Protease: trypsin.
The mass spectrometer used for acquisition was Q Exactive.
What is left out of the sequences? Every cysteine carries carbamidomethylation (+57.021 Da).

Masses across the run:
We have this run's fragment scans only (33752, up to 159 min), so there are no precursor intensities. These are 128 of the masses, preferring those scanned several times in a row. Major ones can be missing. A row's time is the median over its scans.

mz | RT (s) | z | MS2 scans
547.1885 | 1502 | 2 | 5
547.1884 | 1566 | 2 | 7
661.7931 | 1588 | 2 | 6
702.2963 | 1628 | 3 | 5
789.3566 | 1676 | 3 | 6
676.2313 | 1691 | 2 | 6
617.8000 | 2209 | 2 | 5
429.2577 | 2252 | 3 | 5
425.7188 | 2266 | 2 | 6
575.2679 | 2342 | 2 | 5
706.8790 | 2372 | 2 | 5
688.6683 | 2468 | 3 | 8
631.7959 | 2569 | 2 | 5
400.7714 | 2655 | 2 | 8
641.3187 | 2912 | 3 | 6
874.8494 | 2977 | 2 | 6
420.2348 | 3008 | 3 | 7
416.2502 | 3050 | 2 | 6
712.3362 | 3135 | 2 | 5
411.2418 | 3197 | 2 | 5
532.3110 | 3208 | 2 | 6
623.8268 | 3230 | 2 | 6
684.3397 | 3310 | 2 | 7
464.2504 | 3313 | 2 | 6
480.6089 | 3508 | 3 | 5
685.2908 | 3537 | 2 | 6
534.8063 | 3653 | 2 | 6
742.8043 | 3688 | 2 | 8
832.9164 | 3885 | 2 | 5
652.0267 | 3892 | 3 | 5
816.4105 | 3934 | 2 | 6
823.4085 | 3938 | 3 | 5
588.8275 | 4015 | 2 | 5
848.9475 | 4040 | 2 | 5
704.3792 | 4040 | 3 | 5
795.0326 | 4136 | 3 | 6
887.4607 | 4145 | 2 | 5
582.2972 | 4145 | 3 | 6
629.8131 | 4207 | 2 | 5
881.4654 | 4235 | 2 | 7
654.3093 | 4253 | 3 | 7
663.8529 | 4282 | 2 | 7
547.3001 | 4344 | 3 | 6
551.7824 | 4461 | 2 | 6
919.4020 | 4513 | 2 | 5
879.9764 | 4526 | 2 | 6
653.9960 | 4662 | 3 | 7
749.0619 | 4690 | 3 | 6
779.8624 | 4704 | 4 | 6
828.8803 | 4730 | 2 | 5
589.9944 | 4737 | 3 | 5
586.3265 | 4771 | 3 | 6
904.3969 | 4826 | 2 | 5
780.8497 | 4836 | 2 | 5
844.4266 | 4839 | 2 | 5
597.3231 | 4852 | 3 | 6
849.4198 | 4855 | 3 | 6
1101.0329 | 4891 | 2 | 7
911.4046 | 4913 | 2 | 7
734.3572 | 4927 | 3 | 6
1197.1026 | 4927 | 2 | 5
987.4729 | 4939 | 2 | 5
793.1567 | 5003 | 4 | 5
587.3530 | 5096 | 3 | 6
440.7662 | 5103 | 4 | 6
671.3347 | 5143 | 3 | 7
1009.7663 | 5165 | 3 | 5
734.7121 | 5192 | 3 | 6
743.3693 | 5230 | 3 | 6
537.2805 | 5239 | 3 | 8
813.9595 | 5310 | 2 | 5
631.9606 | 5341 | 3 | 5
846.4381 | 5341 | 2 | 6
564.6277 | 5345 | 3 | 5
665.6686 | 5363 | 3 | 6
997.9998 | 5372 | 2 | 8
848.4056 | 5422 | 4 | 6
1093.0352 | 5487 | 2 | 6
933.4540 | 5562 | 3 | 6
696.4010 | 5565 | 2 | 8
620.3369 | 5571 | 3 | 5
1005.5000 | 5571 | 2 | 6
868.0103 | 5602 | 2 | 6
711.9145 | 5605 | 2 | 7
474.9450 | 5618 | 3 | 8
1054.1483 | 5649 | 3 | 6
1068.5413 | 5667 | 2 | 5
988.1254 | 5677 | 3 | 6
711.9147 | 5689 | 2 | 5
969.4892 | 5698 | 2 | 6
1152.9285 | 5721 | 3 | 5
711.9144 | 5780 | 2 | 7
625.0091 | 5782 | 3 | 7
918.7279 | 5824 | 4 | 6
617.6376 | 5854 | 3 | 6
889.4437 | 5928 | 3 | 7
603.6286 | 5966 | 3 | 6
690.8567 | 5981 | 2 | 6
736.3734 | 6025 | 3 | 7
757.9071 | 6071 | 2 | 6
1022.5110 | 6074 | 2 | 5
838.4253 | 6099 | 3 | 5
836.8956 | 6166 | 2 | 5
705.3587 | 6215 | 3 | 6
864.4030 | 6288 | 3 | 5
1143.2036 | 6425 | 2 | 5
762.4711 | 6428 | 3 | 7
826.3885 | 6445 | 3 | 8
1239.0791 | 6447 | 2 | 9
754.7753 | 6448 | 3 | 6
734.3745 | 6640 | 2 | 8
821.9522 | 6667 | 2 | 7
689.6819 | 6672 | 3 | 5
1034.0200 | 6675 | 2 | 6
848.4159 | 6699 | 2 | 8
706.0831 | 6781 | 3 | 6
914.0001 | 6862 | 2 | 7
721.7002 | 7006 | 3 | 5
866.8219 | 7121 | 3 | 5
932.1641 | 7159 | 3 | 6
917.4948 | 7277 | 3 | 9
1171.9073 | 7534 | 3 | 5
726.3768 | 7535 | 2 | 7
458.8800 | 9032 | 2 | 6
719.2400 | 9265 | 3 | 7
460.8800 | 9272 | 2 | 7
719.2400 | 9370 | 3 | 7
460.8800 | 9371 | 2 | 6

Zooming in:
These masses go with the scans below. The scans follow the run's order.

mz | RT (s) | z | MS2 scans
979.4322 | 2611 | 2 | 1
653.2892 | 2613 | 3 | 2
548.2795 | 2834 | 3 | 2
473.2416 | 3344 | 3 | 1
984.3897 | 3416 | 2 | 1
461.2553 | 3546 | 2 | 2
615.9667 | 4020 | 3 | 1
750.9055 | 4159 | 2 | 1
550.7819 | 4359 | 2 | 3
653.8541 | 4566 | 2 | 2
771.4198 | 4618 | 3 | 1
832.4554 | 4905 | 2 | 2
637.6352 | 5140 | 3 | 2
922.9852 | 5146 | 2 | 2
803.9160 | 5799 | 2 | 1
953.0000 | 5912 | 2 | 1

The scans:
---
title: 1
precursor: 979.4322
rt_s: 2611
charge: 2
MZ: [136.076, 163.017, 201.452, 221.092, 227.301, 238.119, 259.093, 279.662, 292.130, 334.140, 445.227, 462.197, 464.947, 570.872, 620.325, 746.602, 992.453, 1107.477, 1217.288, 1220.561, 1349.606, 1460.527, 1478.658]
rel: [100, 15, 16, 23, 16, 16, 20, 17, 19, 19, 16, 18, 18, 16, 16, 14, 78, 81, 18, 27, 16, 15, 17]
Interpretation: STYGAEELDGEADEESKK, 0.90
Fragment ions: immonium Y (136.076) | internal YG (221.092) | internal EE (259.093) | internal YGA (292.130) | b3-18 (334.140) | b5-18 (462.197) | y5 (620.325) | y9 (992.453) | y10 (1107.477) | y11 (1220.561) | y12 (1349.606) | y13 (1478.658)

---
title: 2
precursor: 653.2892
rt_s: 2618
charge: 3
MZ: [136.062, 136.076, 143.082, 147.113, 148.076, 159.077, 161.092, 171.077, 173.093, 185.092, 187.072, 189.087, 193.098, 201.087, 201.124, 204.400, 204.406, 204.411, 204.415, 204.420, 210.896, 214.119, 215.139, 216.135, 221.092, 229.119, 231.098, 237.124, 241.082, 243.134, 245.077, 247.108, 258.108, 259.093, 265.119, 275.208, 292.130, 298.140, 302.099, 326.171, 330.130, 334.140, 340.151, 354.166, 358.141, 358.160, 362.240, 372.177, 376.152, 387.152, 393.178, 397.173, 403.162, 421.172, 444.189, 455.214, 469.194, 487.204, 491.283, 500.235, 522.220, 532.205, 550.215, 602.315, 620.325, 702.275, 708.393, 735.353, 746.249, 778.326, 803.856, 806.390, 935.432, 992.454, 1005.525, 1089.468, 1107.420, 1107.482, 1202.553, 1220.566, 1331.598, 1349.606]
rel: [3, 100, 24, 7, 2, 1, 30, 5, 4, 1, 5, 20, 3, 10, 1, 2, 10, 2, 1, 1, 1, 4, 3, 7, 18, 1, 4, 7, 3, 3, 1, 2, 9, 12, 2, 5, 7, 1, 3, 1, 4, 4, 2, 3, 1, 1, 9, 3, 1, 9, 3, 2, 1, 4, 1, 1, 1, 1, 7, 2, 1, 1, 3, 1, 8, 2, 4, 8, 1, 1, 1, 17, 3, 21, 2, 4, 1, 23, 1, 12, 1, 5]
The same neutral mass as scan 1, at another charge and at about the same time. Shared peaks include that scan's y5, y9, y10, y11 and y12.
Interpretation: STYGAEELDGEADEESKK, 0.99
Fragment ions: immonium Y (136.076) | y1 (147.113) | internal GE-28 (159.077) | a2 (161.092) | b2-18 (171.077) | internal AE-28 (173.093) | internal GE (187.072) | b2 (189.087) | internal YG-28 (193.098) | internal AE (201.087) | internal LD-28 (201.124) | internal EL-28 (215.139) | internal SK (216.135) | internal YG (221.092) | internal LD (229.119) | internal EE-28 (231.098) | internal TY-28 (237.124) | internal EE-18 (241.082) | internal EL (243.134) | internal DE (245.077) | internal TY-18 (247.108) | internal GAE (258.108) | internal EE (259.093) | internal TY (265.119) | y2 (275.208) | internal YGA (292.130) | internal DGE (302.099) | internal AEE (330.130) | b3-18 (334.140) | internal ELD-18 (340.151) | internal EEL-18 (354.166) | internal ELD (358.160) | y3 (362.240) | internal EEL (372.177) | internal GAEE (387.152) | internal TYGA (393.178) | internal YGAE (421.172) | internal EELD (487.204) | y4 (491.283) | y5-18 (602.315) | y5 (620.325) | y6 (735.353) | y15(2+) (803.856) | y7 (806.390) | y8 (935.432) | y9 (992.454) | y10-18 (1089.468) | y10 (1107.482) | y11-18 (1202.553) | y11 (1220.566) | y12-18 (1331.598) | y12 (1349.606)

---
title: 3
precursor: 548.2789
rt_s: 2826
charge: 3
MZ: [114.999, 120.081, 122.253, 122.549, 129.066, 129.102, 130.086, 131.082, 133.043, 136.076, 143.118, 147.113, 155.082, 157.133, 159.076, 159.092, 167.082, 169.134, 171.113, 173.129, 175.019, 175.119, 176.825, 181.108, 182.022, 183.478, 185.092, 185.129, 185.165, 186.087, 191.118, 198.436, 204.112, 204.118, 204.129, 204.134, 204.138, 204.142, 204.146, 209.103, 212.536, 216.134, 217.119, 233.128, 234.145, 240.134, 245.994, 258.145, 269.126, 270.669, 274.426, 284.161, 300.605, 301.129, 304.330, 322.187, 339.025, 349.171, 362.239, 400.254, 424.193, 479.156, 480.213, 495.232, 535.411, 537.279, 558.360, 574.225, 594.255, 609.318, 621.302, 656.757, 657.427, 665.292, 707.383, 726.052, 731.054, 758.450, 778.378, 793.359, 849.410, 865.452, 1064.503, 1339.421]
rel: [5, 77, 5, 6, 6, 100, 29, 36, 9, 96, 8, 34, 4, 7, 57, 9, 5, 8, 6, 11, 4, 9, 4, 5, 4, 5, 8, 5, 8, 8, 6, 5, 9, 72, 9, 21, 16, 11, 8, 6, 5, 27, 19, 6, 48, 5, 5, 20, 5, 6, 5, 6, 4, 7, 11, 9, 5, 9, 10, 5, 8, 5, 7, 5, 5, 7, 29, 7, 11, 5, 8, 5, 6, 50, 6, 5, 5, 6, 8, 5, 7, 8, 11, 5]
Interpretation: TGVLAHSQAIANMDSK, 0.99
Fragment ions: y1-18 (129.102) | y1-17 (130.086) | a2 (131.082) | y1 (147.113) | b2 (159.076) | y2-18 (216.134) | y2-17 (217.119) | y2 (234.145) | b3-18 (240.134) | b3 (258.145) | internal LAH (322.187) | y3 (349.171) | internal AHSQ (424.193) | y4 (480.213) | y5 (594.255) | y6 (665.292) | y7 (778.378) | y8 (849.410) | b9 (865.452) | y10 (1064.503)

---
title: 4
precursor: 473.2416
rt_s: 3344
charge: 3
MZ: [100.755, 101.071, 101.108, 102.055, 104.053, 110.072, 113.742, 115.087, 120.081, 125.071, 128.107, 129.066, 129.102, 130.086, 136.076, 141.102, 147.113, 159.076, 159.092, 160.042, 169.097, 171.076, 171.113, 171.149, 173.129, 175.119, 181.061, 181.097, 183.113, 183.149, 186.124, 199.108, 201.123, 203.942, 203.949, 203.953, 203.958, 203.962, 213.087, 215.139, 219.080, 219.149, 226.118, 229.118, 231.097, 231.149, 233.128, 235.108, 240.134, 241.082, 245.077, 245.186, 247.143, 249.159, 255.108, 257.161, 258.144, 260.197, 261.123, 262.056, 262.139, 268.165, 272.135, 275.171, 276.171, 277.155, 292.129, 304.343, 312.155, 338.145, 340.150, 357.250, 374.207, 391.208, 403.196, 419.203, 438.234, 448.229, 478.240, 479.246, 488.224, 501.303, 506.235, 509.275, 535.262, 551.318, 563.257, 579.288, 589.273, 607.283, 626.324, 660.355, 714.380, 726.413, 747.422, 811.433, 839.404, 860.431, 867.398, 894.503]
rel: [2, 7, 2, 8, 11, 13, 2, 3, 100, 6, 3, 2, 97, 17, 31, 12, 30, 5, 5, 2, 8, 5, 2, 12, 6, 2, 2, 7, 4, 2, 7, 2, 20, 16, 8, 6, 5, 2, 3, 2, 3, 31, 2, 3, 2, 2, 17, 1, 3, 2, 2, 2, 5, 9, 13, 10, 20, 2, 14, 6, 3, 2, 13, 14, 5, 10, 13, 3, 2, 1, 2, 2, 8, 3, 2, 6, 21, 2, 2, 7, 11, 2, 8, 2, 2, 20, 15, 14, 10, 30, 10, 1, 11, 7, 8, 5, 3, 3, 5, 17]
Interpretation: DRFSTPYLYQK, 0.99
Fragment ions: immonium Q (101.071) | immonium K (101.108) | immonium F (120.081) | y1-18 (129.102) | y1-17 (130.086) | immonium Y (136.076) | y1 (147.113) | b2-17 (255.108) | y2-18 (257.161) | y2-17 (258.144) | b2 (272.135) | y2 (275.171) | internal PYL (374.207) | a3 (391.208) | b3 (419.203) | y3 (438.234) | y7-17(2+) (448.229) | a4 (478.240) | b4-18 (488.224) | b4 (506.235) | y4 (551.318) | a5 (579.288) | b5-18 (589.273) | b5 (607.283) | y5 (714.380) | y6 (811.433) | a7 (839.404) | b7 (867.398)

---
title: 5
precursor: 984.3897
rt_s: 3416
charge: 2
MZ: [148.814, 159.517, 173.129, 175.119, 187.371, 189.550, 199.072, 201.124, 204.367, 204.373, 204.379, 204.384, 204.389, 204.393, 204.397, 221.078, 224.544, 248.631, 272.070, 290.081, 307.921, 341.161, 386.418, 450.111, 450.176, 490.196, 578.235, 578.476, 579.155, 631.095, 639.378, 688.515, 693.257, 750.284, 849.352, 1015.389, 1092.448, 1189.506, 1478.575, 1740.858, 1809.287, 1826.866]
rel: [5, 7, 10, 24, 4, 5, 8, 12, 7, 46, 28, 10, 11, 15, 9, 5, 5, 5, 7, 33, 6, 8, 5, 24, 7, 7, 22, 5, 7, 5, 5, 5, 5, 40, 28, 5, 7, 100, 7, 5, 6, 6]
Interpretation: SLCECEPGWVGDQCDR, 0.99
Fragment ions: a2 (173.129) | y1 (175.119) | b2 (201.124) | internal CE-18 (272.070) | internal CE (290.081) | internal PGW (341.161) | internal CEC (450.111) | y3 (450.176) | b4 (490.196) | y4 (578.235) | internal CECE (579.155) | y5 (693.257) | y6 (750.284) | y7 (849.352) | y9 (1092.448) | y10 (1189.506) | y12 (1478.575)

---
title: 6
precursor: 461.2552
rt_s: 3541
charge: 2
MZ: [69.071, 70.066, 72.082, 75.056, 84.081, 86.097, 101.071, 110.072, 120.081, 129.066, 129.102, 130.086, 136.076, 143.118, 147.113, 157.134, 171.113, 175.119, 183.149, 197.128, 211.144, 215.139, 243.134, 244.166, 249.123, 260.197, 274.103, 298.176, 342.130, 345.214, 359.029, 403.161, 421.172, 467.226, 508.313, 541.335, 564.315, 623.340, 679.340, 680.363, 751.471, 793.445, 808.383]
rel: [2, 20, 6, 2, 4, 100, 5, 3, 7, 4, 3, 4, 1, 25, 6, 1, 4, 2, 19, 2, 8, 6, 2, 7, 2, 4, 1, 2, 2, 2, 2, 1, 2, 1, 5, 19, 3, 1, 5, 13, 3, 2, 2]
Interpretation: AGLGDTFIK, 0.99
Fragment ions: immonium K-17 (84.081) | immonium L/I (86.097) | a2 (101.071) | immonium F (120.081) | b2 (129.066) | y1-18 (129.102) | y1-17 (130.086) | internal GL-28 (143.118) | y1 (147.113) | internal GL (171.113) | internal TF (249.123) | y2 (260.197) | internal GDT (274.103) | internal GDTF (421.172) | y4 (508.313) | y5 (623.340) | y6 (680.363) | y7 (793.445)

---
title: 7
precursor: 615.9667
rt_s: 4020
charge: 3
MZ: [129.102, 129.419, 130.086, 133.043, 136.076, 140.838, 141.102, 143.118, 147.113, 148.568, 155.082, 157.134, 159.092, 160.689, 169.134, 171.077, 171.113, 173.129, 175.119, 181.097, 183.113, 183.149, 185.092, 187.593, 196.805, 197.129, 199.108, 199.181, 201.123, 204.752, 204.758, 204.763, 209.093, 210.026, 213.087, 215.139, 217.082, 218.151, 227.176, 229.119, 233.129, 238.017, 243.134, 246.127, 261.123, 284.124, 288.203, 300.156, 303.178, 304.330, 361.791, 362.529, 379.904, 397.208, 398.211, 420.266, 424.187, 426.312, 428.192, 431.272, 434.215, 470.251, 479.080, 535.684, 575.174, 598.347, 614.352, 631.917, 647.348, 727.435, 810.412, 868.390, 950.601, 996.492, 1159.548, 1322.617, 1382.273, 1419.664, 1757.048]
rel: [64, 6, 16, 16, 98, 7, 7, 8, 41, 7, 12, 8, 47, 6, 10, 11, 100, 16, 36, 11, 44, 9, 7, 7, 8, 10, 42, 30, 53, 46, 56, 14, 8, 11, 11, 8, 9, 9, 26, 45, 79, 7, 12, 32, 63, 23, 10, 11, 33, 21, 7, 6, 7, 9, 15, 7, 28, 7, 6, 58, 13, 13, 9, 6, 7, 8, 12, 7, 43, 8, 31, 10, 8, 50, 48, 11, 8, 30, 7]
Interpretation: IDPTPYYWYTDQRK, 0.99
Fragment ions: y1-18 (129.102) | y1-17 (130.086) | immonium Y (136.076) | y1 (147.113) | immonium W (159.092) | a2 (201.123) | b2 (229.119) | internal PYY (424.187) | y3 (431.272) | y5 (647.348) | y6 (810.412) | y7 (996.492) | y8 (1159.548) | y9 (1322.617) | y10 (1419.664)

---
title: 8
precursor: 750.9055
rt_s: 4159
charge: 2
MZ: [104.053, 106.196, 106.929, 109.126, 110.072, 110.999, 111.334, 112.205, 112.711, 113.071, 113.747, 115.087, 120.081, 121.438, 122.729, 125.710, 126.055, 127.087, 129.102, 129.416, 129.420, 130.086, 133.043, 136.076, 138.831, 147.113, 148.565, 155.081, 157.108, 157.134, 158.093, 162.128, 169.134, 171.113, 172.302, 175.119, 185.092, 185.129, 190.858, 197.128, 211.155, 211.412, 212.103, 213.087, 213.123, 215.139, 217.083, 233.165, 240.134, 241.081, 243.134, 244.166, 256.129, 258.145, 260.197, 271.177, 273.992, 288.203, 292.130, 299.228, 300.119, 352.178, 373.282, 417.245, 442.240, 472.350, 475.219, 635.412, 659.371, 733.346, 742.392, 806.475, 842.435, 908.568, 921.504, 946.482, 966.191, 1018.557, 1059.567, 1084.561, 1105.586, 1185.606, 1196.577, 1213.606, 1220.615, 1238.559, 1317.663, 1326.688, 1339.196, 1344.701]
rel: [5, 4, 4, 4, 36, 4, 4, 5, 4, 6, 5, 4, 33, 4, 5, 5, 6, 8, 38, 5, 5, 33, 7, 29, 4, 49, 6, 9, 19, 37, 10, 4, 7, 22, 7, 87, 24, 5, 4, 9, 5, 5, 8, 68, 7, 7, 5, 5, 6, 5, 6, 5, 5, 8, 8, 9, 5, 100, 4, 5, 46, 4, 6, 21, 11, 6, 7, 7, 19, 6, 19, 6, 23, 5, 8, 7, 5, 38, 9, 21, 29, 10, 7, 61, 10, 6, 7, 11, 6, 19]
Interpretation: RVGEIASELEELR, 0.99
Fragment ions: y1-18 (157.108) | y1-17 (158.093) | y1 (175.119) | y2-17 (271.177) | y2 (288.203) | y3 (417.245) | b4 (442.240) | y5 (659.371) | parent-17(2+) (742.392) | b8 (842.435) | y8 (946.482) | y9 (1059.567) | b10 (1084.561) | a11 (1185.606) | b11-17 (1196.577) | b11 (1213.606) | b12 (1326.688) | y12 (1344.701)

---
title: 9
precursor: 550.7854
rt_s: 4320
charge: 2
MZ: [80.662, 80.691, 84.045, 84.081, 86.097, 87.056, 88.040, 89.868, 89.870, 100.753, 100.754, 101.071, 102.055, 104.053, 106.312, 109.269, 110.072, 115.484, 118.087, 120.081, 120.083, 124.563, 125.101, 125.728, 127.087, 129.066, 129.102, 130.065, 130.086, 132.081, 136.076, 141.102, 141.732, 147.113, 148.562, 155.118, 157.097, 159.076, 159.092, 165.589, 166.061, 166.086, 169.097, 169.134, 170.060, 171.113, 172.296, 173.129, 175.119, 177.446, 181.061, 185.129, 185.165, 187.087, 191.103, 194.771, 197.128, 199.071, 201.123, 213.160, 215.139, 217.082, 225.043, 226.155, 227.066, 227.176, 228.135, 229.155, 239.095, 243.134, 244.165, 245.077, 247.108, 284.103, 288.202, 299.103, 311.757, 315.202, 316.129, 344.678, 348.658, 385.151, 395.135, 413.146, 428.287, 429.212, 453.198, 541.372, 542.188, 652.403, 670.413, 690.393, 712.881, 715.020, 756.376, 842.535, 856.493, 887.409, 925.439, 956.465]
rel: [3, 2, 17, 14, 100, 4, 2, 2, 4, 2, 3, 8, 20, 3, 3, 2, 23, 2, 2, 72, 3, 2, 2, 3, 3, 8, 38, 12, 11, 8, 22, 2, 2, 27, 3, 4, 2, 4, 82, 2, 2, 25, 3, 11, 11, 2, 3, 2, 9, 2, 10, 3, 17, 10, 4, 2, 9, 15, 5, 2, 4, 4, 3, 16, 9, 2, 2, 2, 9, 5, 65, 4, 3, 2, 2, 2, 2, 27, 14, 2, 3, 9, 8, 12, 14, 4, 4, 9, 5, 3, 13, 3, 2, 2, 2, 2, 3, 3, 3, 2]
Interpretation: EDWELLAPK, 0.99
Fragment ions: immonium E-18 (84.045) | immonium K-17 (84.081) | immonium L/I (86.097) | immonium D (88.040) | a1 (102.055) | y1-18 (129.102) | y1-17 (130.086) | internal AP-28 (141.102) | y1 (147.113) | immonium W (159.092) | internal AP (169.097) | internal LA (185.129) | internal EL-28 (215.139) | a2 (217.082) | y2-18 (226.155) | b2-18 (227.066) | internal LL (227.176) | internal EL (243.134) | y2 (244.165) | b2 (245.077) | y3 (315.202) | internal WE (316.129) | b3-18 (413.146) | y4 (428.287) | internal WEL (429.212) | y5 (541.372) | b4-18 (542.188) | y6-18 (652.403) | y6 (670.413) | y7 (856.493)

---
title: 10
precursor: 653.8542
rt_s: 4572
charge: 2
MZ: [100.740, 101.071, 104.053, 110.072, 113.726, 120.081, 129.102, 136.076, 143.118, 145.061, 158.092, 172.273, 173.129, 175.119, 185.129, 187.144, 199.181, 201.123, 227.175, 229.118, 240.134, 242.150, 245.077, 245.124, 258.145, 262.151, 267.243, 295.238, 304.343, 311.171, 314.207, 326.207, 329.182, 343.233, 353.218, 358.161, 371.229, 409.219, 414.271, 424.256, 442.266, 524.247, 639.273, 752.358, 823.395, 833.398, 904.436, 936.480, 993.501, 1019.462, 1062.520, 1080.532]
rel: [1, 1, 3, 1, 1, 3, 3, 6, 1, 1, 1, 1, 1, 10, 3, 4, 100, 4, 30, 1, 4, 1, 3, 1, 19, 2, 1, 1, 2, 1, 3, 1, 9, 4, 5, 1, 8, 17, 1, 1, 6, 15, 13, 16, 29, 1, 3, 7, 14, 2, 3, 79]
Interpretation: IISGLAIDDFSR, 0.99
Fragment ions: immonium F (120.081) | internal SG (145.061) | y1-17 (158.092) | internal IS-28 (173.129) | y1 (175.119) | internal LA (185.129) | a2 (199.181) | internal IS (201.123) | b2 (227.175) | internal ID (229.118) | internal ISG-18 (240.134) | internal GLA (242.150) | y2-17 (245.124) | internal ISG (258.145) | y2 (262.151) | b3 (314.207) | internal SGLA (329.182) | a4 (343.233) | b4-18 (353.218) | b4 (371.229) | y3 (409.219) | y4 (524.247) | y5 (639.273) | y6 (752.358) | y7 (823.395) | y8 (936.480) | y9 (993.501) | y10-18 (1062.520) | y10 (1080.532)

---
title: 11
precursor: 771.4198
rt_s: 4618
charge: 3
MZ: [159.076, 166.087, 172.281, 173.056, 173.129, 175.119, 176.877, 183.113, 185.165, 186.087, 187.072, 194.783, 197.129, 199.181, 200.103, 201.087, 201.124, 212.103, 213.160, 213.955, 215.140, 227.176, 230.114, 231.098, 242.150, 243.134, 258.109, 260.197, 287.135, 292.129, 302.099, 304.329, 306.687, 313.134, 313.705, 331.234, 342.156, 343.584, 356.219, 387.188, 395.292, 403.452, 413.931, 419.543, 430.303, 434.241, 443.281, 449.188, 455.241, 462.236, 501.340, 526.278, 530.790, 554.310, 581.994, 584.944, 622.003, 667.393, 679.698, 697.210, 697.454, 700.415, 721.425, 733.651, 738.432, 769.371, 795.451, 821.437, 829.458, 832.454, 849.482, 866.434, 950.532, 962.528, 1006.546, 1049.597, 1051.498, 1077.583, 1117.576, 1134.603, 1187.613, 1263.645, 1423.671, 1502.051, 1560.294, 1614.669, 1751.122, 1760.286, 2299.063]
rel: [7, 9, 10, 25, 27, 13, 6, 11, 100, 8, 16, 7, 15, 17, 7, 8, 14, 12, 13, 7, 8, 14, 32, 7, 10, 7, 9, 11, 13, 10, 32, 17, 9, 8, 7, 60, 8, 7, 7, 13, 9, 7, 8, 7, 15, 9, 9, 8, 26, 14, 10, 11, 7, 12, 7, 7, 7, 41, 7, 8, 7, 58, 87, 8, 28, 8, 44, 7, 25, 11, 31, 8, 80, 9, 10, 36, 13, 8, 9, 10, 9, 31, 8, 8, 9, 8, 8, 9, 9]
Interpretation: VIGFHIAGPNAGEVTQGYAVAIK, 0.99
Fragment ions: internal GE-28 (159.076) | internal VT-28 (173.129) | internal VT-18 (183.113) | a2 (185.165) | internal NA (186.087) | internal GE (187.072) | internal VT (201.124) | internal PN (212.103) | b2 (213.160) | internal TQ (230.114) | internal IAG (242.150) | internal AGE (258.109) | y2 (260.197) | internal TQG (287.135) | internal GYA (292.129) | y3 (331.234) | internal GFH (342.156) | internal GEVT (387.188) | y4 (430.303) | internal IGFH (455.241) | y5 (501.340) | b5 (554.310) | b6 (667.393) | y7 (721.425) | b7 (738.432) | b8 (795.451) | y8-17 (832.454) | y8 (849.482) | y9 (950.532) | b10 (1006.546) | y10 (1049.597) | b11 (1077.583) | b12-17 (1117.576) | b12 (1134.603) | b13 (1263.645)

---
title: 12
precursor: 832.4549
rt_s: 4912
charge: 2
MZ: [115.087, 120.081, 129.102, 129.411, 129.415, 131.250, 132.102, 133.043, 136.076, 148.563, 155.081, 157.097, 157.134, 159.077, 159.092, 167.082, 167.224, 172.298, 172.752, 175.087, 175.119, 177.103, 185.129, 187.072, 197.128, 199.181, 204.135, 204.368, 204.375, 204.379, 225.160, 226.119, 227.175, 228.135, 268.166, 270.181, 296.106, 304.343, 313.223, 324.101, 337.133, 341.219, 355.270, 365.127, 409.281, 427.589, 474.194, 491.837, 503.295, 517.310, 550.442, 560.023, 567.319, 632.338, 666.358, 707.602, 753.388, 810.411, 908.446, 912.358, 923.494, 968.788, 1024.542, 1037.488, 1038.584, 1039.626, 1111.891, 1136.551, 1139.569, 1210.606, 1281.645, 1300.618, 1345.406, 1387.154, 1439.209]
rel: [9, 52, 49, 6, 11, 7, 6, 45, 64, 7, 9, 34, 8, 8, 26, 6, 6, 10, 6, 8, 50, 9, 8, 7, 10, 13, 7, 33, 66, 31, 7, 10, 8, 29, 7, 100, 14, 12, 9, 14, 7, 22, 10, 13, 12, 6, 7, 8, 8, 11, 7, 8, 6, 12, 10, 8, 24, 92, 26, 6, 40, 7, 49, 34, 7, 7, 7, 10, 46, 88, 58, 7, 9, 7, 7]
Interpretation: GVLLAADTLGSYGSLAR, 0.99
Fragment ions: a2 (129.102) | immonium Y (136.076) | b2 (157.097) | internal LA-28 (157.134) | internal AD-28 (159.077) | y1 (175.119) | internal LA (185.129) | internal AD (187.072) | internal LL-28 (199.181) | internal LL (227.175) | b3 (270.181) | y5 (503.295) | y6 (666.358) | y7 (753.388) | y8 (810.411) | y9 (923.494) | y10 (1024.542) | y11 (1139.569) | y12 (1210.606) | y13 (1281.645)

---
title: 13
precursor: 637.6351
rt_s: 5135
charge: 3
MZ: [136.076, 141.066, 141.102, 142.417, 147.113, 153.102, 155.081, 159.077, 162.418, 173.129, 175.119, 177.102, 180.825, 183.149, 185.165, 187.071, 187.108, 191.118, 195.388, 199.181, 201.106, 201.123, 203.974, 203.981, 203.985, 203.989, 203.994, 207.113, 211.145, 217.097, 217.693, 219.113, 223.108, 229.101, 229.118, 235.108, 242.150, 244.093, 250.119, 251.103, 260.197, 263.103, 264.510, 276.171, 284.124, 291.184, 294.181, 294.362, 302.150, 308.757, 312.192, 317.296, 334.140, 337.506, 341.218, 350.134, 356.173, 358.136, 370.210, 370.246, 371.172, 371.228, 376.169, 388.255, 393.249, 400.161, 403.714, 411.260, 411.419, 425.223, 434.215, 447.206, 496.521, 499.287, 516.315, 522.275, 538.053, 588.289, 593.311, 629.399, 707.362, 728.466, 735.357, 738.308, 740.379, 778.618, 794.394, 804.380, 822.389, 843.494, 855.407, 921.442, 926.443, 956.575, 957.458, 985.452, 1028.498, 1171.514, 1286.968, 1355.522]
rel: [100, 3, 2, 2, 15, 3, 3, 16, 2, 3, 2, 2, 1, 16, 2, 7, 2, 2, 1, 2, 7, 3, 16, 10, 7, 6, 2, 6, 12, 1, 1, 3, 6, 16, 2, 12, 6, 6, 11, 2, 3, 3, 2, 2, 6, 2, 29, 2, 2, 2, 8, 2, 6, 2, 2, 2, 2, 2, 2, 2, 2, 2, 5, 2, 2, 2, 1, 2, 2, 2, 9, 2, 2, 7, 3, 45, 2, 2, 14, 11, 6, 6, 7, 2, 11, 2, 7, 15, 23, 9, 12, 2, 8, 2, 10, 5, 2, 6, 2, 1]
Interpretation: NYRPGFSYADFAPMFK, 0.99
Fragment ions: immonium Y (136.076) | y1 (147.113) | internal PG (155.081) | internal AD-28 (159.077) | internal AD (187.071) | internal FA-28 (191.118) | internal PM-28 (201.106) | internal FS-28 (207.113) | internal FS-18 (217.097) | internal FA (219.113) | internal SY-28 (223.108) | internal PM (229.101) | internal FS (235.108) | a2 (250.119) | internal SY (251.103) | internal DF (263.103) | y2-18 (276.171) | y2 (294.181) | internal PGF (302.150) | internal ADF (334.140) | internal YAD (350.134) | internal PMF (376.169) | y3 (425.223) | b3 (434.215) | internal FAPM (447.206) | y4 (522.275) | b5 (588.289) | y5 (593.311) | a6 (707.362) | b6 (735.357) | y6 (740.379) | a7 (794.394) | b7-18 (804.380) | b7 (822.389) | y7 (855.407) | y8 (926.443) | a8 (957.458) | b8 (985.452) | b10 (1171.514)

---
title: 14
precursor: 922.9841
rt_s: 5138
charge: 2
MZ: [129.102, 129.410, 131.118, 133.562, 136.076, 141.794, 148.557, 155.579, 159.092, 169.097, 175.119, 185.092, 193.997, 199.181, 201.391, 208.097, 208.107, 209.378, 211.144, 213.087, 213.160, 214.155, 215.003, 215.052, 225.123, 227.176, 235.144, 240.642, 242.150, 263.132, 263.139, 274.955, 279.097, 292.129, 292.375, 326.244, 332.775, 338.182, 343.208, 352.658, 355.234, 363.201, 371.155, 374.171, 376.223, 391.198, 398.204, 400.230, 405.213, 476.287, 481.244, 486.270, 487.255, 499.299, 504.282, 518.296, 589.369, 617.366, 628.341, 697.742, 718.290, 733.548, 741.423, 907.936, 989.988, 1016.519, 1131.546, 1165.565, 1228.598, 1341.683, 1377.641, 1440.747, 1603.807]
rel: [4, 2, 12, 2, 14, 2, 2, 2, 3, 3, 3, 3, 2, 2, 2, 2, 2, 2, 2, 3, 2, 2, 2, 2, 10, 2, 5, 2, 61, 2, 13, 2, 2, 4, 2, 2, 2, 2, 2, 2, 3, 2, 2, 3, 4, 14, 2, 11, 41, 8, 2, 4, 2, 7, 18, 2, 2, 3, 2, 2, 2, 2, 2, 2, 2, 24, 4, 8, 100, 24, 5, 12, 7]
Interpretation: IQYVLPDGSMLEVGPAR, 0.99
Fragment ions: immonium Y (136.076) | internal PA (169.097) | y1 (175.119) | internal PD-28 (185.092) | internal LP (211.144) | internal PD (213.087) | internal VL (213.160) | a2 (214.155) | b2-17 (225.123) | internal YV-28 (235.144) | b2 (242.150) | internal YV (263.139) | internal QY (292.129) | y3 (343.208) | internal YVL (376.223) | internal QYV (391.198) | y4 (400.230) | b3 (405.213) | a4 (476.287) | b4-18 (486.270) | b4-17 (487.255) | y5 (499.299) | b4 (504.282) | a5 (589.369) | b5 (617.366) | y6 (628.341) | y7 (741.423) | y10 (1016.519) | y11 (1131.546) | y12 (1228.598) | y13 (1341.683) | y14 (1440.747) | y15 (1603.807)

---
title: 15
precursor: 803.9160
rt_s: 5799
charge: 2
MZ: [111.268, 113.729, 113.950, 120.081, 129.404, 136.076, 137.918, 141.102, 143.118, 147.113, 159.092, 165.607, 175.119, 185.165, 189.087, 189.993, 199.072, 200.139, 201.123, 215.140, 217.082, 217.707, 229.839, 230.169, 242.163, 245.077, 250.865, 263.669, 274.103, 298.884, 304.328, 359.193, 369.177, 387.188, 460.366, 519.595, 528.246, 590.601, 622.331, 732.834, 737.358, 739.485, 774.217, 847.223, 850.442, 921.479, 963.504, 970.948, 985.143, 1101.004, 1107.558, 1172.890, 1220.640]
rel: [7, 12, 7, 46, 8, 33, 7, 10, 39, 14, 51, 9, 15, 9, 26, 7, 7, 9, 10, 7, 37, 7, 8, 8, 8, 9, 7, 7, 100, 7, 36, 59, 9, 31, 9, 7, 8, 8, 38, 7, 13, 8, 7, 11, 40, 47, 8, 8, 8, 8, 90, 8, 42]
Interpretation: SEGIIWALDQATFR, 0.99
Fragment ions: immonium F (120.081) | immonium W (159.092) | y1 (175.119) | a2 (189.087) | b2-18 (199.072) | b2 (217.082) | b3 (274.103) | a4 (359.193) | b4-18 (369.177) | b4 (387.188) | y5 (622.331) | y6 (737.358) | y7 (850.442) | y8 (921.479) | y9 (1107.558) | y10 (1220.640)

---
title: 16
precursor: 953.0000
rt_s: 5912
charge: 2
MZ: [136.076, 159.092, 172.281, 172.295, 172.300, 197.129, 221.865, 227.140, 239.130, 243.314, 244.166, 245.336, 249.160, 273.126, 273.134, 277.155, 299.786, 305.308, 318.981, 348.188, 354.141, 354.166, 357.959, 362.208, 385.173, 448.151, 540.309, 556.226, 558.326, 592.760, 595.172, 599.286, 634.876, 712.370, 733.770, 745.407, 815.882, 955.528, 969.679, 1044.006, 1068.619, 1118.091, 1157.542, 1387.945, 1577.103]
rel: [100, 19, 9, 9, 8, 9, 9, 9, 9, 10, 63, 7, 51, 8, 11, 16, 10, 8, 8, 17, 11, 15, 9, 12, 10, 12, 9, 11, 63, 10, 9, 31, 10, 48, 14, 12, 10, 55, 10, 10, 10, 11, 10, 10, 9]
Interpretation: YLGGDSMLLPDCILLPK, 0.90
Fragment ions: immonium Y (136.076) | y2-17 (227.140) | y2 (244.166) | a2 (249.160) | b2 (277.155) | internal PDCIL (599.286) | internal PDCILL (712.370) | y8 (955.528) | y9 (1068.619)

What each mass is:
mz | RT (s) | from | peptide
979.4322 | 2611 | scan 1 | STYGAEELDGEADEESKK
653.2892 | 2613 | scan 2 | STYGAEELDGEADEESKK
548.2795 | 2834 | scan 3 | TGVLAHSQAIANMDSK
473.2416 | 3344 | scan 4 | DRFSTPYLYQK
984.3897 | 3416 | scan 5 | SLCECEPGWVGDQCDR
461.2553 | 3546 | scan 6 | AGLGDTFIK
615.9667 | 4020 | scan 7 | IDPTPYYWYTDQRK
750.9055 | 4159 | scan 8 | RVGEIASELEELR
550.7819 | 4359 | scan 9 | EDWELLAPK
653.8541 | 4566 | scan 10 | IISGLAIDDFSR
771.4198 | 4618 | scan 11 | VIGFHIAGPNAGEVTQGYAVAIK
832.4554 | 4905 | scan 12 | GVLLAADTLGSYGSLAR
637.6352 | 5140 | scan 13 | NYRPGFSYADFAPMFK
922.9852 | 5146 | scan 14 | IQYVLPDGSMLEVGPAR
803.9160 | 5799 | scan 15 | SEGIIWALDQATFR
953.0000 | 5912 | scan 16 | YLGGDSMLLPDCILLPK